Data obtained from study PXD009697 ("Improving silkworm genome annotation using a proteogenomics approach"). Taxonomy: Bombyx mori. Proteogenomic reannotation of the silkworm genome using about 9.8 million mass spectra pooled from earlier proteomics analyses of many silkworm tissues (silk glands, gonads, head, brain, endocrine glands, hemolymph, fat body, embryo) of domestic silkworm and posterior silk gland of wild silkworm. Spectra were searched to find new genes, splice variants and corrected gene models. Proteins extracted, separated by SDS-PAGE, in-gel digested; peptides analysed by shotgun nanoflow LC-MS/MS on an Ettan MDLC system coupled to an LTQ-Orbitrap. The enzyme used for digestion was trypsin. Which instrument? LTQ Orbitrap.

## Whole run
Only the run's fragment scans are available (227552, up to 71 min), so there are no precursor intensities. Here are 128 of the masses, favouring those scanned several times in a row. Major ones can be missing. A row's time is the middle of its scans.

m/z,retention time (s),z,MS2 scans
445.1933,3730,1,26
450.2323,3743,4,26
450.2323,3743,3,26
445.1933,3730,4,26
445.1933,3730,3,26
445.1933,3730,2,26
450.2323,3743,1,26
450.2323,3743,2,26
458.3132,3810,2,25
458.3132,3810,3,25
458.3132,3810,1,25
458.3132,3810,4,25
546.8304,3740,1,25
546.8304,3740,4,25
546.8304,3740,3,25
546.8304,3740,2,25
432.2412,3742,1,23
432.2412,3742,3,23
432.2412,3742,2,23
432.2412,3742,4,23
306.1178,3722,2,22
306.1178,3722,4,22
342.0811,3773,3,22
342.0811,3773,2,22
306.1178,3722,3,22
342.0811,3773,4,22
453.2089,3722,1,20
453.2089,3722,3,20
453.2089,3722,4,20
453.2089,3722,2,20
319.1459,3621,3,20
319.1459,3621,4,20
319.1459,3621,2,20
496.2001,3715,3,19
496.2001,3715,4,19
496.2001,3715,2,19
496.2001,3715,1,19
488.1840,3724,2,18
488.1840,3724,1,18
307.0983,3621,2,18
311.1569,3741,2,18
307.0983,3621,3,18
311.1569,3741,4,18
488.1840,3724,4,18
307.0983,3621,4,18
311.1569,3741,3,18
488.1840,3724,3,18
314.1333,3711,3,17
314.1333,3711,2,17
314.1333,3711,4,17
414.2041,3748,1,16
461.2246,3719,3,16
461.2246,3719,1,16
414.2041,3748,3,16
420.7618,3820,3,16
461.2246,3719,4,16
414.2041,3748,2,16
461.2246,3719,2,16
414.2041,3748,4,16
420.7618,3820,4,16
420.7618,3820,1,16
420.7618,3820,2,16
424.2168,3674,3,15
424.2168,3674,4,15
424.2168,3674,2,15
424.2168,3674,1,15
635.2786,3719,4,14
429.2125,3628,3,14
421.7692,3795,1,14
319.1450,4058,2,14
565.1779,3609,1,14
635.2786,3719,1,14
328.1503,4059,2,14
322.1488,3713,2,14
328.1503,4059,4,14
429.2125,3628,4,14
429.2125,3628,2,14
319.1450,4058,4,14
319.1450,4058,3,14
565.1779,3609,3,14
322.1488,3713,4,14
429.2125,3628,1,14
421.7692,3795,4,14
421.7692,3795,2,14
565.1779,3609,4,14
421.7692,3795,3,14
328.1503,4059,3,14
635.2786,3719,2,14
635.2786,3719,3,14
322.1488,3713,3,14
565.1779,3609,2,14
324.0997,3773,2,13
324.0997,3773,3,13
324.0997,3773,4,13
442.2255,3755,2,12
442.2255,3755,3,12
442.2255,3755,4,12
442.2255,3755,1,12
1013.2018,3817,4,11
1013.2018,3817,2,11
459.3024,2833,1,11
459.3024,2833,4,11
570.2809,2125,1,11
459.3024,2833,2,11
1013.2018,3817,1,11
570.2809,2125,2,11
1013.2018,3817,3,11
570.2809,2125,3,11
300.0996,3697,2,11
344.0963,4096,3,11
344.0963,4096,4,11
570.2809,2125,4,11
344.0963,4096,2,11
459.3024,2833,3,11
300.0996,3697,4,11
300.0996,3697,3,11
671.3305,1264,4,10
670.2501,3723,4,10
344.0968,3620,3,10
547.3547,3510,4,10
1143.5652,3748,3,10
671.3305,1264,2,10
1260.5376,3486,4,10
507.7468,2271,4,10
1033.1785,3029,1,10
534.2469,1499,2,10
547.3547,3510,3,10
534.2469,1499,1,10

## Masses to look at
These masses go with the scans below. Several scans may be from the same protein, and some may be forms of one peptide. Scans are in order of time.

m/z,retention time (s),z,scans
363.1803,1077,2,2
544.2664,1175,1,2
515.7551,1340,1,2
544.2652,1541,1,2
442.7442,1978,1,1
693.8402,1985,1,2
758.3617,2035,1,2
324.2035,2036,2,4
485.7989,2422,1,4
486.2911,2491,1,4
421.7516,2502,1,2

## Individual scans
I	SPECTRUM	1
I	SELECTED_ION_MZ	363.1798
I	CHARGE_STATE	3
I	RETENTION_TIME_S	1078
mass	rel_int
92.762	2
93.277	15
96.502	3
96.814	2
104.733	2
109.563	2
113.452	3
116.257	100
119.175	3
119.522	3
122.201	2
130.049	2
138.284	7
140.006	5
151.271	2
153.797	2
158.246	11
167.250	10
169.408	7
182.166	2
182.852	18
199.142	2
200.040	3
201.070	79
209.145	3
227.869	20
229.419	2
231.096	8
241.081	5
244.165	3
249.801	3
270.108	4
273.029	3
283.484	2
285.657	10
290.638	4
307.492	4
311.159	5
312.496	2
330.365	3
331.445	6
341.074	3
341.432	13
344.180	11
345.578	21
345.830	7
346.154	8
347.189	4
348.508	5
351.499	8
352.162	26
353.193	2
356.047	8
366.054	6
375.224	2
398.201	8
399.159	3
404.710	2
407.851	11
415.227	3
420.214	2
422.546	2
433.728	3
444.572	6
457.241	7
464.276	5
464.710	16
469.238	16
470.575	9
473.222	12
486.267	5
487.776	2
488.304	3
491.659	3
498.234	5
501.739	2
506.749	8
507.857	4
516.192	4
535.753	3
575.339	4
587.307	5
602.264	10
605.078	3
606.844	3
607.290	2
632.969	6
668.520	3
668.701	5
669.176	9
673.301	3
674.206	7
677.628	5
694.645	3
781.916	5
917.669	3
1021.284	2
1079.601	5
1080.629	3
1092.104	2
Fragment assignments: y4 (415.227), y5 +A (486.267), b2 +TE (231.096), b3 +I (344.180), b4 +E (473.222), b5 +E (602.264), b6 +A (673.301), b9++ +KPN (506.749), y3-NH3 (270.108), y4-NH3 (398.201), y5-NH3 (469.238), y8-H2O++ (420.214), b9-NH3++ (498.234)
Best hit: TEIEEAKPNG
Conf.: 0.85
From: 27 kDa glycoprotein (Q8T113)

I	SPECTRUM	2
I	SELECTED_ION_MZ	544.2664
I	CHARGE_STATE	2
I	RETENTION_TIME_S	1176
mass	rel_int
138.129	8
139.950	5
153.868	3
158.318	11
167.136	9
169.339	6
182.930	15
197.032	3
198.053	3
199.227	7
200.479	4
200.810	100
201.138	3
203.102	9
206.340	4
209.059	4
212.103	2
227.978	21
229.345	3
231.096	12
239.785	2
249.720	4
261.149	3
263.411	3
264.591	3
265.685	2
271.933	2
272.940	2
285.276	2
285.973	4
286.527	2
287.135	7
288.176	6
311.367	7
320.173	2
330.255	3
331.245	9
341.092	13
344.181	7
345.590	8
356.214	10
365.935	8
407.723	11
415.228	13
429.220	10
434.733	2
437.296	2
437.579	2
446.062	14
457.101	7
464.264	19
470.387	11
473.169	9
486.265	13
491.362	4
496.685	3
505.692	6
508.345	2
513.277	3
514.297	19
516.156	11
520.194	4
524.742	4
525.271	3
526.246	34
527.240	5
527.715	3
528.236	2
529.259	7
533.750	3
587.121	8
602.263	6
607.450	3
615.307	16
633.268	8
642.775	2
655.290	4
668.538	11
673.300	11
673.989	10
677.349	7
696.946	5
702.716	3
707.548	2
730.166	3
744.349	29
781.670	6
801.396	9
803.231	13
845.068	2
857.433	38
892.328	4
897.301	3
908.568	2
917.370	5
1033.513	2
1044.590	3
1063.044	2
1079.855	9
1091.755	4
The same neutral mass as scan 1, at another charge, but 2 min later. Recurring here: that scan's b2, b3, b5, b6, y4 and y5.
Fragment assignments: y3 +PNG (287.135), y4 +K (415.228), y5 +A (486.265), y6 +E (615.307), y7 +E (744.349), y8 +I (857.433), y8++ (429.220), b2 +TE (231.096), b3 +I (344.181), b5 +EE (602.263), b6 +A (673.300), b7 +K (801.396), b6-H2O (655.290), a2 (203.102)
Best hit: TEIEEAKPNG
Conf.: 0.99
From: 27 kDa glycoprotein (Q8T113)

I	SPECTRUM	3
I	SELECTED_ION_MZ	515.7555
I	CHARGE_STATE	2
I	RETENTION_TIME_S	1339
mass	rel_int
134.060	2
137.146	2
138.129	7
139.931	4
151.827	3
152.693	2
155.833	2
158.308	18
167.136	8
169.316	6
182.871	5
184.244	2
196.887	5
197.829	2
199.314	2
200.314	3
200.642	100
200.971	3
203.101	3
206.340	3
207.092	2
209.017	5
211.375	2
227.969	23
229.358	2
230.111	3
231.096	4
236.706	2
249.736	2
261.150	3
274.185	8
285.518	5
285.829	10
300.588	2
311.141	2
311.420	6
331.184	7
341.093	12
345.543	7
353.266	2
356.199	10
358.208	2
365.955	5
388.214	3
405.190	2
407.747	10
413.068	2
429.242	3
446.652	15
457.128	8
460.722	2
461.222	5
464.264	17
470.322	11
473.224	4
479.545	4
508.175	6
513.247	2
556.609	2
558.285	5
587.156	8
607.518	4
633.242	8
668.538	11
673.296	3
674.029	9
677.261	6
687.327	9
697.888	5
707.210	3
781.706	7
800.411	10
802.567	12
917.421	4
Against scan 1, this peptide measures about 57.02 Da lighter. Recurring here: that scan's b2, b4 and b6. Shifted by that mass: scan 1's y4 to 358.208 (y3 here), y5 to 429.242 (y4 here).
Fragment assignments: y2 +PN (230.111), y3 +K (358.208), y4 +A (429.242), y5 +E (558.285), y6 +E (687.327), y7 +I (800.411), b2 +TE (231.096), b4 +IE (473.224), b6 +EA (673.296), a2 (203.101)
Best hit: TEIEEAKPN
Conf.: 0.85
From: 27 kDa glycoprotein (Q8T113)

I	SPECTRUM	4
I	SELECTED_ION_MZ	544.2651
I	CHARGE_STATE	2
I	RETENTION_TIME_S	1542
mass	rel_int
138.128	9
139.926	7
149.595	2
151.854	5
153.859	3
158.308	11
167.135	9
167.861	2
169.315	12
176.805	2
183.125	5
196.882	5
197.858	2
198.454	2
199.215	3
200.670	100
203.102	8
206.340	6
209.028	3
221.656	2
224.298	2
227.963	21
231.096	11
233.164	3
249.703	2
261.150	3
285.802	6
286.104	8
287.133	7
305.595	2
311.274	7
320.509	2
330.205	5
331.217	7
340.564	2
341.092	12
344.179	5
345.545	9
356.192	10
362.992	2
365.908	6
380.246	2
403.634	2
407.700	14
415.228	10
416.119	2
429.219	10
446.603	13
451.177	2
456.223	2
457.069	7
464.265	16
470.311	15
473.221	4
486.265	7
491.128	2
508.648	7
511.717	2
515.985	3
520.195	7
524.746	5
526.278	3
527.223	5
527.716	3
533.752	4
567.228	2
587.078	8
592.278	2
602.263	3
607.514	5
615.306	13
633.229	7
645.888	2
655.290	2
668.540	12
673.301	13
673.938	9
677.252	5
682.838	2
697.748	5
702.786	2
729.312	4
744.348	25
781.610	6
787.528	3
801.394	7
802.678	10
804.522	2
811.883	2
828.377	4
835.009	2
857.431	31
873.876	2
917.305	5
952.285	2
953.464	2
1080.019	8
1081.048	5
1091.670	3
Same neutral mass as scan 1, in a different charge state, but 8 min later. Recurring here: scan 1's b2, b3, b4, b5, b6, y4 and y5.
Fragment assignments: y3 +PNG (287.133), y4 +K (415.228), y5 +A (486.265), y6 +E (615.306), y7 +E (744.348), y8 +I (857.431), y8++ (429.219), b2 +TE (231.096), b3 +I (344.179), b4 +E (473.221), b5 +E (602.263), b6 +A (673.301), b7 +K (801.394), b6-H2O (655.290), a2 (203.102)
Best hit: TEIEEAKPNG
Conf.: 0.99
From: 27 kDa glycoprotein (Q8T113)

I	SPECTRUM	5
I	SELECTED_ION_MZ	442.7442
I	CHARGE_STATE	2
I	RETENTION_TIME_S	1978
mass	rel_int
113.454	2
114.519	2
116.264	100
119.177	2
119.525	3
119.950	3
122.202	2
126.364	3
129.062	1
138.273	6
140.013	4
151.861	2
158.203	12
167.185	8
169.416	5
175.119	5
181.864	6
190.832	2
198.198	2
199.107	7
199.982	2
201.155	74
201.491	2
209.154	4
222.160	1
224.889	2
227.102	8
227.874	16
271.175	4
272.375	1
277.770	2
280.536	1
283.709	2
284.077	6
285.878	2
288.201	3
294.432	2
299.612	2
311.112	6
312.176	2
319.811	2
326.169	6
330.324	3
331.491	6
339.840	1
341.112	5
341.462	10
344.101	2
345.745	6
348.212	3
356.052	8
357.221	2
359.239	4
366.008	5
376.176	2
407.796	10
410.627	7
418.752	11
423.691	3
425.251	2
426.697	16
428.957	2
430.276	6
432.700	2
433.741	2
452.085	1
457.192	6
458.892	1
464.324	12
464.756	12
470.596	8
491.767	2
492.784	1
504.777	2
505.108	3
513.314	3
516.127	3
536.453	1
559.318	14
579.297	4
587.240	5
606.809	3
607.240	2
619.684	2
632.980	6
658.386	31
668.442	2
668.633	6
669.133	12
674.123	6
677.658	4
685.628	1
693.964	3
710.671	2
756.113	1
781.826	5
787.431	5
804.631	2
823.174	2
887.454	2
Fragment assignments: y1 +R (175.119), y2 +L (288.201), y3 +A (359.239), y4 +A (430.276), y5 +E (559.318), y6 +V (658.386), y7 +E (787.431), b2 +PE (227.102), b3 +V (326.169), y2-NH3 (271.175), a2 (199.107), precursor-H2O++ (433.741)
Best hit: PEVEAALR
Conf.: 0.99
From: 27 kDa glycoprotein (Q8T113)

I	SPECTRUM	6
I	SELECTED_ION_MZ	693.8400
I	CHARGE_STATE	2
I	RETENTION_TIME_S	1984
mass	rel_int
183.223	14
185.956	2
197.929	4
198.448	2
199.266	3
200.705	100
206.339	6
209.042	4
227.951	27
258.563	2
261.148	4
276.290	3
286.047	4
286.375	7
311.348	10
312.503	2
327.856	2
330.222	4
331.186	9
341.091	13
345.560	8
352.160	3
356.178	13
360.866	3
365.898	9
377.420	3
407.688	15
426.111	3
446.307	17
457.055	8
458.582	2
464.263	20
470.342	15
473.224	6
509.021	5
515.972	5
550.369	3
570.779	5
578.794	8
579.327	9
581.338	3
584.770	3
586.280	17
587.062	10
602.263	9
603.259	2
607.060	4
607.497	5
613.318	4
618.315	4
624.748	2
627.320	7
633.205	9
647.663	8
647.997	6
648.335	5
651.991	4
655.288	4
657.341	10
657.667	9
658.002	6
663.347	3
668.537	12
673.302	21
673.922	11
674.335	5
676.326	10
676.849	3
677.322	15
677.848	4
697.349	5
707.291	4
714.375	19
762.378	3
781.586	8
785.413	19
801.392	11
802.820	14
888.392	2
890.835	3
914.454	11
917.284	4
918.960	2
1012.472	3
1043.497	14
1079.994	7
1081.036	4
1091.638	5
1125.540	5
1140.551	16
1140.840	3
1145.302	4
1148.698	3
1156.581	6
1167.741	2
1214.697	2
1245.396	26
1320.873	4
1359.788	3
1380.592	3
Compared with scan 2, this peptide measures about 299.15 Da heavier. The peaks in common include that scan's b5, b6 and b7. Shifted by that mass: that scan's y3 to 586.280 (y6 here), y4 to 714.375 (y7 here), y5 to 785.413 (y8 here), y6 to 914.454 (y9 here), y7 to 1043.497 (y10 here).
Fragment assignments: y6 (586.280), y7 +K (714.375), y8 +A (785.413), y9 +E (914.454), y10 +E (1043.497), y11 +I (1156.581), y11++ (578.794), b4 (473.224), b5 +E (602.263), b6 +A (673.302), b7 +K (801.392), b11 (1140.551), b11++ (570.779), b12++ +L (627.320), y7-NH3 (697.349), b6-H2O (655.288), b12-H2O++ (618.315)
Best hit: TEIEEAKPNGALD
Conf.: 0.99
From: 27 kDa glycoprotein (Q8T113)

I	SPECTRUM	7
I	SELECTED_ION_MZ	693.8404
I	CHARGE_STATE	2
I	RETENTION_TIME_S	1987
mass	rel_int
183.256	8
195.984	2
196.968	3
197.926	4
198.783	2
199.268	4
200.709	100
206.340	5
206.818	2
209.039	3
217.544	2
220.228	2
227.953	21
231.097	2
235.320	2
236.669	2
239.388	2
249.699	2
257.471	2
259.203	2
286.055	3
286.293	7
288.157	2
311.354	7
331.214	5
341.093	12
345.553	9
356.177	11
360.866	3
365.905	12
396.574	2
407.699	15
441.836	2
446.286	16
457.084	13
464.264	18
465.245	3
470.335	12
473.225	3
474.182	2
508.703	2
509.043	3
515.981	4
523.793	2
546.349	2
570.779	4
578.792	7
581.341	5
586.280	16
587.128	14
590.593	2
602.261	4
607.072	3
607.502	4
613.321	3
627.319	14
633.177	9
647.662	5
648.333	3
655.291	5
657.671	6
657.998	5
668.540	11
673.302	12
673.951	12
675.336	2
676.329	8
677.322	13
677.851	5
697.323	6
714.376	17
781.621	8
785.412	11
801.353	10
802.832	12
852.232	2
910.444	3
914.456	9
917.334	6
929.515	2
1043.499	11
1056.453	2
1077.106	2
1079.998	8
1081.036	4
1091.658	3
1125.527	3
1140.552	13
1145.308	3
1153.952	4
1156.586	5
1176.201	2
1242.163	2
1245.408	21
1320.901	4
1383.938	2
The same precursor as scan 6 and at about the same time. Recurring here: that scan's b12++, y6, y7, y8, y9, y10, y11 and y11++.
Fragment assignments: y6 (586.280), y7 +K (714.376), y8 +A (785.412), y9 +E (914.456), y10 +E (1043.499), y11 +I (1156.586), y11++ (578.792), b2 +TE (231.097), b4 +IE (473.225), b5 +E (602.261), b6 +A (673.302), b11 (1140.552), b11++ (570.779), b12++ +L (627.319), b6-H2O (655.291)
Best hit: TEIEEAKPNGALD
Conf.: 0.99
From: 27 kDa glycoprotein (Q8T113)

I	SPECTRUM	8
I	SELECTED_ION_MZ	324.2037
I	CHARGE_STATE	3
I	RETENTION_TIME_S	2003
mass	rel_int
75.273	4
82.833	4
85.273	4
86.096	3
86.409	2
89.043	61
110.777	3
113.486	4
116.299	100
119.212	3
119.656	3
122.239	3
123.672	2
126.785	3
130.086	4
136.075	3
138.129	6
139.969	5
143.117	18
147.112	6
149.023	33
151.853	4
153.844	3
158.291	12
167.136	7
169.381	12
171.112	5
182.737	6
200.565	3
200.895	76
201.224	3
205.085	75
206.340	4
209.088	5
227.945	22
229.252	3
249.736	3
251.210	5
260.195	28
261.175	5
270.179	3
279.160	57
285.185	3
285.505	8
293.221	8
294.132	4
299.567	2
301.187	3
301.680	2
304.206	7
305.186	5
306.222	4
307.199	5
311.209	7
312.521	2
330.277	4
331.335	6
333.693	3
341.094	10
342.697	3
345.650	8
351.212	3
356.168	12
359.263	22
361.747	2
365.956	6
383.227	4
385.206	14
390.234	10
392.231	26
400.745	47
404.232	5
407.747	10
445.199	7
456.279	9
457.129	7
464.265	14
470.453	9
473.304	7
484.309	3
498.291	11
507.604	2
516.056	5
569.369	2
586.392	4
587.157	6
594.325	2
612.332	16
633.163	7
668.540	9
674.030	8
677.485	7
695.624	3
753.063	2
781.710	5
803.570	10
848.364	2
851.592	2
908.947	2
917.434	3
Fragment assignments: y1 +K (147.112), y2 +L (260.195), y3 +V (359.263), y4 +N (473.304), y5 +L (586.392), y6++ +D (351.212), y7++ +V (400.745), b2 +GL (171.112), b3 +V (270.179), b4 +D (385.206), b5 +L (498.291), b6 +N (612.332), y1-NH3 (130.086), y4-NH3 (456.279), y5-NH3++ (285.185), y6-NH3++ (342.697), y7-NH3++ (392.231), b6-H2O (594.325), a2 (143.117), immonium L/I (86.096)
Best hit: GLVDLNVLK
Conf.: 0.99
From: 27 kDa glycoprotein (Q8T113)

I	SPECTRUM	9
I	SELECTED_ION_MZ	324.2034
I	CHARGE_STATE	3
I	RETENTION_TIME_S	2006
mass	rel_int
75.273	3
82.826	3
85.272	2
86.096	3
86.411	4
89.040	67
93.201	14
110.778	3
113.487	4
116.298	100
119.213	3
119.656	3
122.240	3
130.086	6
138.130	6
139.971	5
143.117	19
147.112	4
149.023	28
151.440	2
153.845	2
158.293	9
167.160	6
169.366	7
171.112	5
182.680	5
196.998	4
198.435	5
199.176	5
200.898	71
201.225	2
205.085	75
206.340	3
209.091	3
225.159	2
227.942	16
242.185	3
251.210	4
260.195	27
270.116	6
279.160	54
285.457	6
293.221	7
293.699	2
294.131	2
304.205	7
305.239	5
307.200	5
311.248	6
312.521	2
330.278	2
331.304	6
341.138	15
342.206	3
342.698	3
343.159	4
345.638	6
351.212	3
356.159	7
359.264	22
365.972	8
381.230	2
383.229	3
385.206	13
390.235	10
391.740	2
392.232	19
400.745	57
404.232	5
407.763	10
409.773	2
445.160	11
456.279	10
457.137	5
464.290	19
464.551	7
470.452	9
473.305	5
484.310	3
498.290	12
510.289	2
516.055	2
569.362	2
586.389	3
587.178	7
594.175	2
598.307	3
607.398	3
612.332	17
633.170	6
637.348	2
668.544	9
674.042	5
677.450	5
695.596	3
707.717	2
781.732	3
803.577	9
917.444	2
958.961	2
Same precursor as scan 8 and at about the same time. Shared peaks include that scan's b6, y1, y2, y3, y4, y5, y6++ and y7++.
Fragment assignments: y1 +K (147.112), y2 +L (260.195), y3 +V (359.264), y4 +N (473.305), y5 +L (586.389), y5++ (293.699), y6++ +D (351.212), y7++ +V (400.745), b2 +GL (171.112), b4 +VD (385.206), b5 +L (498.290), b6 +N (612.332), y1-NH3 (130.086), y4-NH3 (456.279), y5-NH3 (569.362), y6-H2O++ (342.206), y6-NH3++ (342.698), y7-H2O++ (391.740), y7-NH3++ (392.232), a2 (143.117), a3 (242.185), int(DLN) (343.159), immonium L/I (86.096)
Best hit: GLVDLNVLK
Conf.: 0.99
From: 27 kDa glycoprotein (Q8T113)

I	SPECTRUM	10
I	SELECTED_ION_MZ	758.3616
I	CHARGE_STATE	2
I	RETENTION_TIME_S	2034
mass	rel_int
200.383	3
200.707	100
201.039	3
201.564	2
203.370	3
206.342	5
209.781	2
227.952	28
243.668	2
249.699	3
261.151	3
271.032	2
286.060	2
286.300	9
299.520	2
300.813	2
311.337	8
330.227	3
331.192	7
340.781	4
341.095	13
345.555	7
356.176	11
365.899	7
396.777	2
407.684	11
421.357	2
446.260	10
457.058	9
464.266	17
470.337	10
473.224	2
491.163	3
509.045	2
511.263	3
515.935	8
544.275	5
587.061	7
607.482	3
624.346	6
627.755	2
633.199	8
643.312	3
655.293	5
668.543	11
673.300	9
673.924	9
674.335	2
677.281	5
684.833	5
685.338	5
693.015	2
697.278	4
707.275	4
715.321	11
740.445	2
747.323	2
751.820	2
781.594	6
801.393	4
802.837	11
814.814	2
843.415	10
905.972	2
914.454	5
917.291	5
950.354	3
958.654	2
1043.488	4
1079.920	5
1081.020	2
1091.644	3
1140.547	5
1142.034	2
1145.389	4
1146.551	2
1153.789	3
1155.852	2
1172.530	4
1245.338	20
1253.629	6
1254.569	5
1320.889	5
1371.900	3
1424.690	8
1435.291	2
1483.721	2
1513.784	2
Compared with scan 7, this peptide measures about 129.04 Da heavier. Recurring here: that scan's b4, b6 and b11. Moved by the same mass: scan 7's y6 to 715.321 (y7 here), y7 to 843.415 (y8 here), y8 to 914.454 (y9 here), y9 to 1043.488 (y10 here), y10 to 1172.530 (y11 here).
Fragment assignments: y7 (715.321), y8 +K (843.415), y9 +A (914.454), y10 +E (1043.488), y11 +E (1172.530), y12++ +I (643.312), b4 (473.224), b6 +EA (673.300), b7 +K (801.393), b11 (1140.547), b12 +L (1253.629), b13++ +D (684.833), b6-H2O (655.293), b13++ iso1 (685.338)
Best hit: TEIEEAKPNGALDE
Conf.: 0.90
From: 27 kDa glycoprotein (Q8T113)

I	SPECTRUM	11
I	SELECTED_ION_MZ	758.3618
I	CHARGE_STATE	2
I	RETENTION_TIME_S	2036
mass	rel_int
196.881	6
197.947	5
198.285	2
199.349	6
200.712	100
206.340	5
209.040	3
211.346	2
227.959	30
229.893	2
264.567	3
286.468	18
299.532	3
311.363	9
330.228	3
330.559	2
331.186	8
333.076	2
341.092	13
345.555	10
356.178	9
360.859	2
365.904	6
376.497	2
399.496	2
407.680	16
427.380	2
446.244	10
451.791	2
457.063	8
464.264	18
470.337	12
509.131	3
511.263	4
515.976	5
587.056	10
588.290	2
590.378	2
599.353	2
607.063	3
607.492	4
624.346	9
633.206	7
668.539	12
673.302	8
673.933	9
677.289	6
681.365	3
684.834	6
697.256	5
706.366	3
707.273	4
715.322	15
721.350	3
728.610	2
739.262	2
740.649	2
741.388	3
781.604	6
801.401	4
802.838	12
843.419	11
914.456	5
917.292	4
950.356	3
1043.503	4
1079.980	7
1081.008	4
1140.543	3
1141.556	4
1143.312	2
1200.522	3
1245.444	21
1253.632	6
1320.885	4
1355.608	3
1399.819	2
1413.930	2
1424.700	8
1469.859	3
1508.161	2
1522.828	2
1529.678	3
The same precursor as scan 10 and at about the same time. The peaks in common include that scan's b7, b11, b12, b13++, y7, y8, y9 and y10.
Fragment assignments: y7 (715.322), y8 +K (843.419), y9 +A (914.456), y10 +E (1043.503), b6 (673.302), b7 +K (801.401), b11 (1140.543), b12 +L (1253.632), b13++ +D (684.834), b11 iso1 (1141.556)
Best hit: TEIEEAKPNGALDE
Conf.: 0.85
From: 27 kDa glycoprotein (Q8T113)

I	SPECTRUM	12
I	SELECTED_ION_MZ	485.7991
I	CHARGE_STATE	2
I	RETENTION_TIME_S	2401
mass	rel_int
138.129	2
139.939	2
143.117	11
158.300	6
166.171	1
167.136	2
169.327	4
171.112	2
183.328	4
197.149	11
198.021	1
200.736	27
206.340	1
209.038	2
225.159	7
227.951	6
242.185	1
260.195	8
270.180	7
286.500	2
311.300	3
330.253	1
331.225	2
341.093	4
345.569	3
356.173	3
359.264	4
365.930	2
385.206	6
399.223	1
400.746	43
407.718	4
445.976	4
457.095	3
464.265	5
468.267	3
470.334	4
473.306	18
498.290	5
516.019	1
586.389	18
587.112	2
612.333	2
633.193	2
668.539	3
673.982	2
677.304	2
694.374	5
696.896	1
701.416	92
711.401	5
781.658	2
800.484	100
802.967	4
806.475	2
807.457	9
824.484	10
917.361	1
The same neutral mass as scan 9, in a different charge state, but 7 min later. Shared peaks include scan 9's b4, b5, b6, y2, y3, y4, y5 and y7++.
Fragment assignments: y2 +LK (260.195), y3 +V (359.264), y4 +N (473.306), y5 +L (586.389), y6 +D (701.416), y7 +V (800.484), y7++ (400.746), b2 +GL (171.112), b3 +V (270.180), b4 +D (385.206), b5 +L (498.290), b6 +N (612.333), b7 +V (711.401), b8 +L (824.484), b7-NH3 (694.374), b8-H2O (806.475), b8-NH3 (807.457), a2 (143.117), a3 (242.185)
Best hit: GLVDLNVLK
Conf.: 0.99
From: 27 kDa glycoprotein (Q8T113)

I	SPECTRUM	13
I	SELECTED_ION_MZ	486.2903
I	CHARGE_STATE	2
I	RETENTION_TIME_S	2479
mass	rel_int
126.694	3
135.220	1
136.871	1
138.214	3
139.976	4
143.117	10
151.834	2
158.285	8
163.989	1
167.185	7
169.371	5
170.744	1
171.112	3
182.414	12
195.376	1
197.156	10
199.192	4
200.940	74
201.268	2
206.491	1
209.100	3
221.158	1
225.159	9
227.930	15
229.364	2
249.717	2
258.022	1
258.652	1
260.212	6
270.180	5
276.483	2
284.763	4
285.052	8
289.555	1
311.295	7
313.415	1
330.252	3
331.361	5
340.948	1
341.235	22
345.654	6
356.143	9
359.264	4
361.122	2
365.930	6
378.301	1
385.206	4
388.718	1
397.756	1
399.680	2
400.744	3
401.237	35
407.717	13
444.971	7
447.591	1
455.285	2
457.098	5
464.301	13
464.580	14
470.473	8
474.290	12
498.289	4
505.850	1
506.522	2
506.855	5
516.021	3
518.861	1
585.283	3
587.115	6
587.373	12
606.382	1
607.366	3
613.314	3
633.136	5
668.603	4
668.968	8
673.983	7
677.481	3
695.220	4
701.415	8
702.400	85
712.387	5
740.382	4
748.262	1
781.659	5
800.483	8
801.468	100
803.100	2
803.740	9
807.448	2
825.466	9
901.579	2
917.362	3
Against scan 8, this peptide measures about 0.98 Da heavier. The peaks in common include that scan's b2, b3, b4, b5 and y3. Shifted by that mass, divided by the ion's charge: scan 8's b6 to 613.314, y4 to 474.290, y5 to 587.373, y7++ to 401.237.
Fragment assignments: y3 +VLK (359.264), y4 +N[+0.9840] (474.290), y5 +L (587.373), y6 +D (702.400), y7 +V (801.468), y7++ (401.237), b2 +GL (171.112), b3 +V (270.180), b4 +D (385.206), b5 +L (498.289), b6 +N[+0.9840] (613.314), b7 +V (712.387), b8 +L (825.466), a2 (143.117)
Best hit: GLVDLN[+0.9840]VLK
Conf.: 0.99
From: 27 kDa glycoprotein (Q8T113)

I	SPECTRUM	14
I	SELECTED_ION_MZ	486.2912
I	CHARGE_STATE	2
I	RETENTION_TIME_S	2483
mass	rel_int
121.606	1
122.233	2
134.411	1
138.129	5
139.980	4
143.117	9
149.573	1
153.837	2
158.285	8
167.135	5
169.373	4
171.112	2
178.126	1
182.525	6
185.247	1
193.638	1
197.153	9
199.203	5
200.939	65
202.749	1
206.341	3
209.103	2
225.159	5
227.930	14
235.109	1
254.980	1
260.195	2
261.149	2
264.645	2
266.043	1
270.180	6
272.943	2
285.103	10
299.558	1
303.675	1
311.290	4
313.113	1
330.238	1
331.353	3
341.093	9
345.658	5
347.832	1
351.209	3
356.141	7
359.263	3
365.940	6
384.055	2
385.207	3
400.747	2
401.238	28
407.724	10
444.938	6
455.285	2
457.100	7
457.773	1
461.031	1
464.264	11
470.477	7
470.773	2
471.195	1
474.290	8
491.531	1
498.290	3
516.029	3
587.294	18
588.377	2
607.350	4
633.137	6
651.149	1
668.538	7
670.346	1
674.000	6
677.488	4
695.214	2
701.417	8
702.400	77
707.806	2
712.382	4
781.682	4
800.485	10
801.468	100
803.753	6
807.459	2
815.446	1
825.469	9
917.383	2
The same precursor as scan 13 and at about the same time. Shared peaks include that scan's b5, b7, b8, y3, y4, y6, y7 and y7++.
Fragment assignments: y2 +LK (260.195), y3 +V (359.263), y4 +N[+0.9840] (474.290), y6 +DL (702.400), y7 +V (801.468), y7++ (401.238), b2 +GL (171.112), b3 +V (270.180), b4 +D (385.207), b5 +L (498.290), b7 +N[+0.9840]V (712.382), b8 +L (825.469), b8-H2O (807.459), a2 (143.117)
Best hit: GLVDLN[+0.9840]VLK
Conf.: 0.99
From: 27 kDa glycoprotein (Q8T113)

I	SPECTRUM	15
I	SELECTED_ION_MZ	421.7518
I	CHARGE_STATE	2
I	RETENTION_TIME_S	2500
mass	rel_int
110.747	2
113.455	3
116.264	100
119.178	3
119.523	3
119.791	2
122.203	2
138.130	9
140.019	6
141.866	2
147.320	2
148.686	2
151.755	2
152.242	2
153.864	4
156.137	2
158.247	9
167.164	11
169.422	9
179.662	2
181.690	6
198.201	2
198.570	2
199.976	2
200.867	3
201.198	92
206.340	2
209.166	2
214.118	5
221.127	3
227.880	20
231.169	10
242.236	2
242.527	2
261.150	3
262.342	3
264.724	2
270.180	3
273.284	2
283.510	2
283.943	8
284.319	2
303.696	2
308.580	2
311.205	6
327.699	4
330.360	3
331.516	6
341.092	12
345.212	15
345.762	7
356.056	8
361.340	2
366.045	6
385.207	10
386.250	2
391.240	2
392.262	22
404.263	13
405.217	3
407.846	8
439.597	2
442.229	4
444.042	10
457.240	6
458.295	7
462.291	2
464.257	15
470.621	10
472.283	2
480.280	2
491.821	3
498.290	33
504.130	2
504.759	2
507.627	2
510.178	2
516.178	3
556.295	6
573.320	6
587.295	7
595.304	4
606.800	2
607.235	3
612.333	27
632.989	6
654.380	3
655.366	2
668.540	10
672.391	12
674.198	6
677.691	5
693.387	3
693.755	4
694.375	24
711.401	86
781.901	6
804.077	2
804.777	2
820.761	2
Relative to scan 12, the neutral mass is about 128.09 Da lighter. The peaks in common include scan 12's b3, b4, b5, b6 and b7. Moved by the same mass: scan 12's y3 to 231.169 (y2 here), y4 to 345.212 (y3 here), y5 to 458.295 (y4 here), y6 to 573.320 (y5 here), y7 to 672.391 (y6 here).
Fragment assignments: y2 +VL (231.169), y3 +N (345.212), y4 +L (458.295), y5 +D (573.320), y6 +V (672.391), b3 +GLV (270.180), b4 +D (385.207), b5 +L (498.290), b6 +N (612.333), b7 +V (711.401), y5-NH3 (556.295), y6-H2O (654.380), y6-NH3 (655.366), b5-H2O (480.280), b6-NH3 (595.304), b7-H2O (693.387), b7-NH3 (694.375), int(VDLN) (442.229)
Best hit: GLVDLNVL
Conf.: 0.99
From: 27 kDa glycoprotein (Q8T113)

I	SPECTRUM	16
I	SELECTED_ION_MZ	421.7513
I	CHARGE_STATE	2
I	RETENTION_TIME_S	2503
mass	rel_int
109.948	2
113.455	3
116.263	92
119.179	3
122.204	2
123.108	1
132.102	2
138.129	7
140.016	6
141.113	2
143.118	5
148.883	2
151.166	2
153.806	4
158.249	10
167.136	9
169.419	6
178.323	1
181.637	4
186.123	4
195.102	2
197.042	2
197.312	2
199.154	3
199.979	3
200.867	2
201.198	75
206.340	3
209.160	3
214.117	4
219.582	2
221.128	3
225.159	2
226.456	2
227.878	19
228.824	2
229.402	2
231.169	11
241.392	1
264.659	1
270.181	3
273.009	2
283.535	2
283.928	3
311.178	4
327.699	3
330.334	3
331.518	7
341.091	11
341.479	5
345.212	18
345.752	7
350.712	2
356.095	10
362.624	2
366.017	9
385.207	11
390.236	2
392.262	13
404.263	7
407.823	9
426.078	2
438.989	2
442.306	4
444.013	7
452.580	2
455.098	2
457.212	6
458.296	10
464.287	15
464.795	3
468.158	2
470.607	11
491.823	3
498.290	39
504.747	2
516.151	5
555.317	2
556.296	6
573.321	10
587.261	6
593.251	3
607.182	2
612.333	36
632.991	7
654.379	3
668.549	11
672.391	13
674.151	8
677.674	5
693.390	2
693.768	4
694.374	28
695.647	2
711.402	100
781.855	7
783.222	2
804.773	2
The same precursor as scan 15 and at about the same time. The peaks in common include that scan's b5, b6, b7, y2, y3, y4, y5 and y6.
Fragment assignments: y1 +L (132.102), y2 +V (231.169), y3 +N (345.212), y4 +L (458.296), y5 +D (573.321), y6 +V (672.391), b3 +GLV (270.181), b4 +D (385.207), b5 +L (498.290), b6 +N (612.333), b7 +V (711.402), y5-H2O (555.317), y5-NH3 (556.296), y6-H2O (654.379), b7-H2O (693.390), b7-NH3 (694.374), a2 (143.118)
Best hit: GLVDLNVL
Conf.: 0.99
From: 27 kDa glycoprotein (Q8T113)

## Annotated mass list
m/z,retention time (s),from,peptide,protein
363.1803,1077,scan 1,TEIEEAKPNG,27 kDa glycoprotein (Q8T113)
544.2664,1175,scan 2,TEIEEAKPNG,27 kDa glycoprotein (Q8T113)
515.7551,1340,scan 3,TEIEEAKPN,27 kDa glycoprotein (Q8T113)
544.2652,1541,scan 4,TEIEEAKPNG,27 kDa glycoprotein (Q8T113)
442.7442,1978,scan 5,PEVEAALR,27 kDa glycoprotein (Q8T113)
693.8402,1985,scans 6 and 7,TEIEEAKPNGALD,27 kDa glycoprotein (Q8T113)
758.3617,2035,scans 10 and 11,TEIEEAKPNGALDE,27 kDa glycoprotein (Q8T113)
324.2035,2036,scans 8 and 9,GLVDLNVLK,27 kDa glycoprotein (Q8T113)
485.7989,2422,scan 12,GLVDLNVLK,27 kDa glycoprotein (Q8T113)
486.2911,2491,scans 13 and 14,GLVDLN[+0.9840]VLK,27 kDa glycoprotein (Q8T113)
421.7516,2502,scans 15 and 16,GLVDLNVL,27 kDa glycoprotein (Q8T113)

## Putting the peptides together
- Scans 1, 2, 3, 4, 5, 6, 7, 8, 9, 10, 11, 12, 13, 14, 15 and 16: 7 peptides of 27 kDa glycoprotein (Q8T113). These scans cover residues 41-48 and 56-78 of its 227 residues.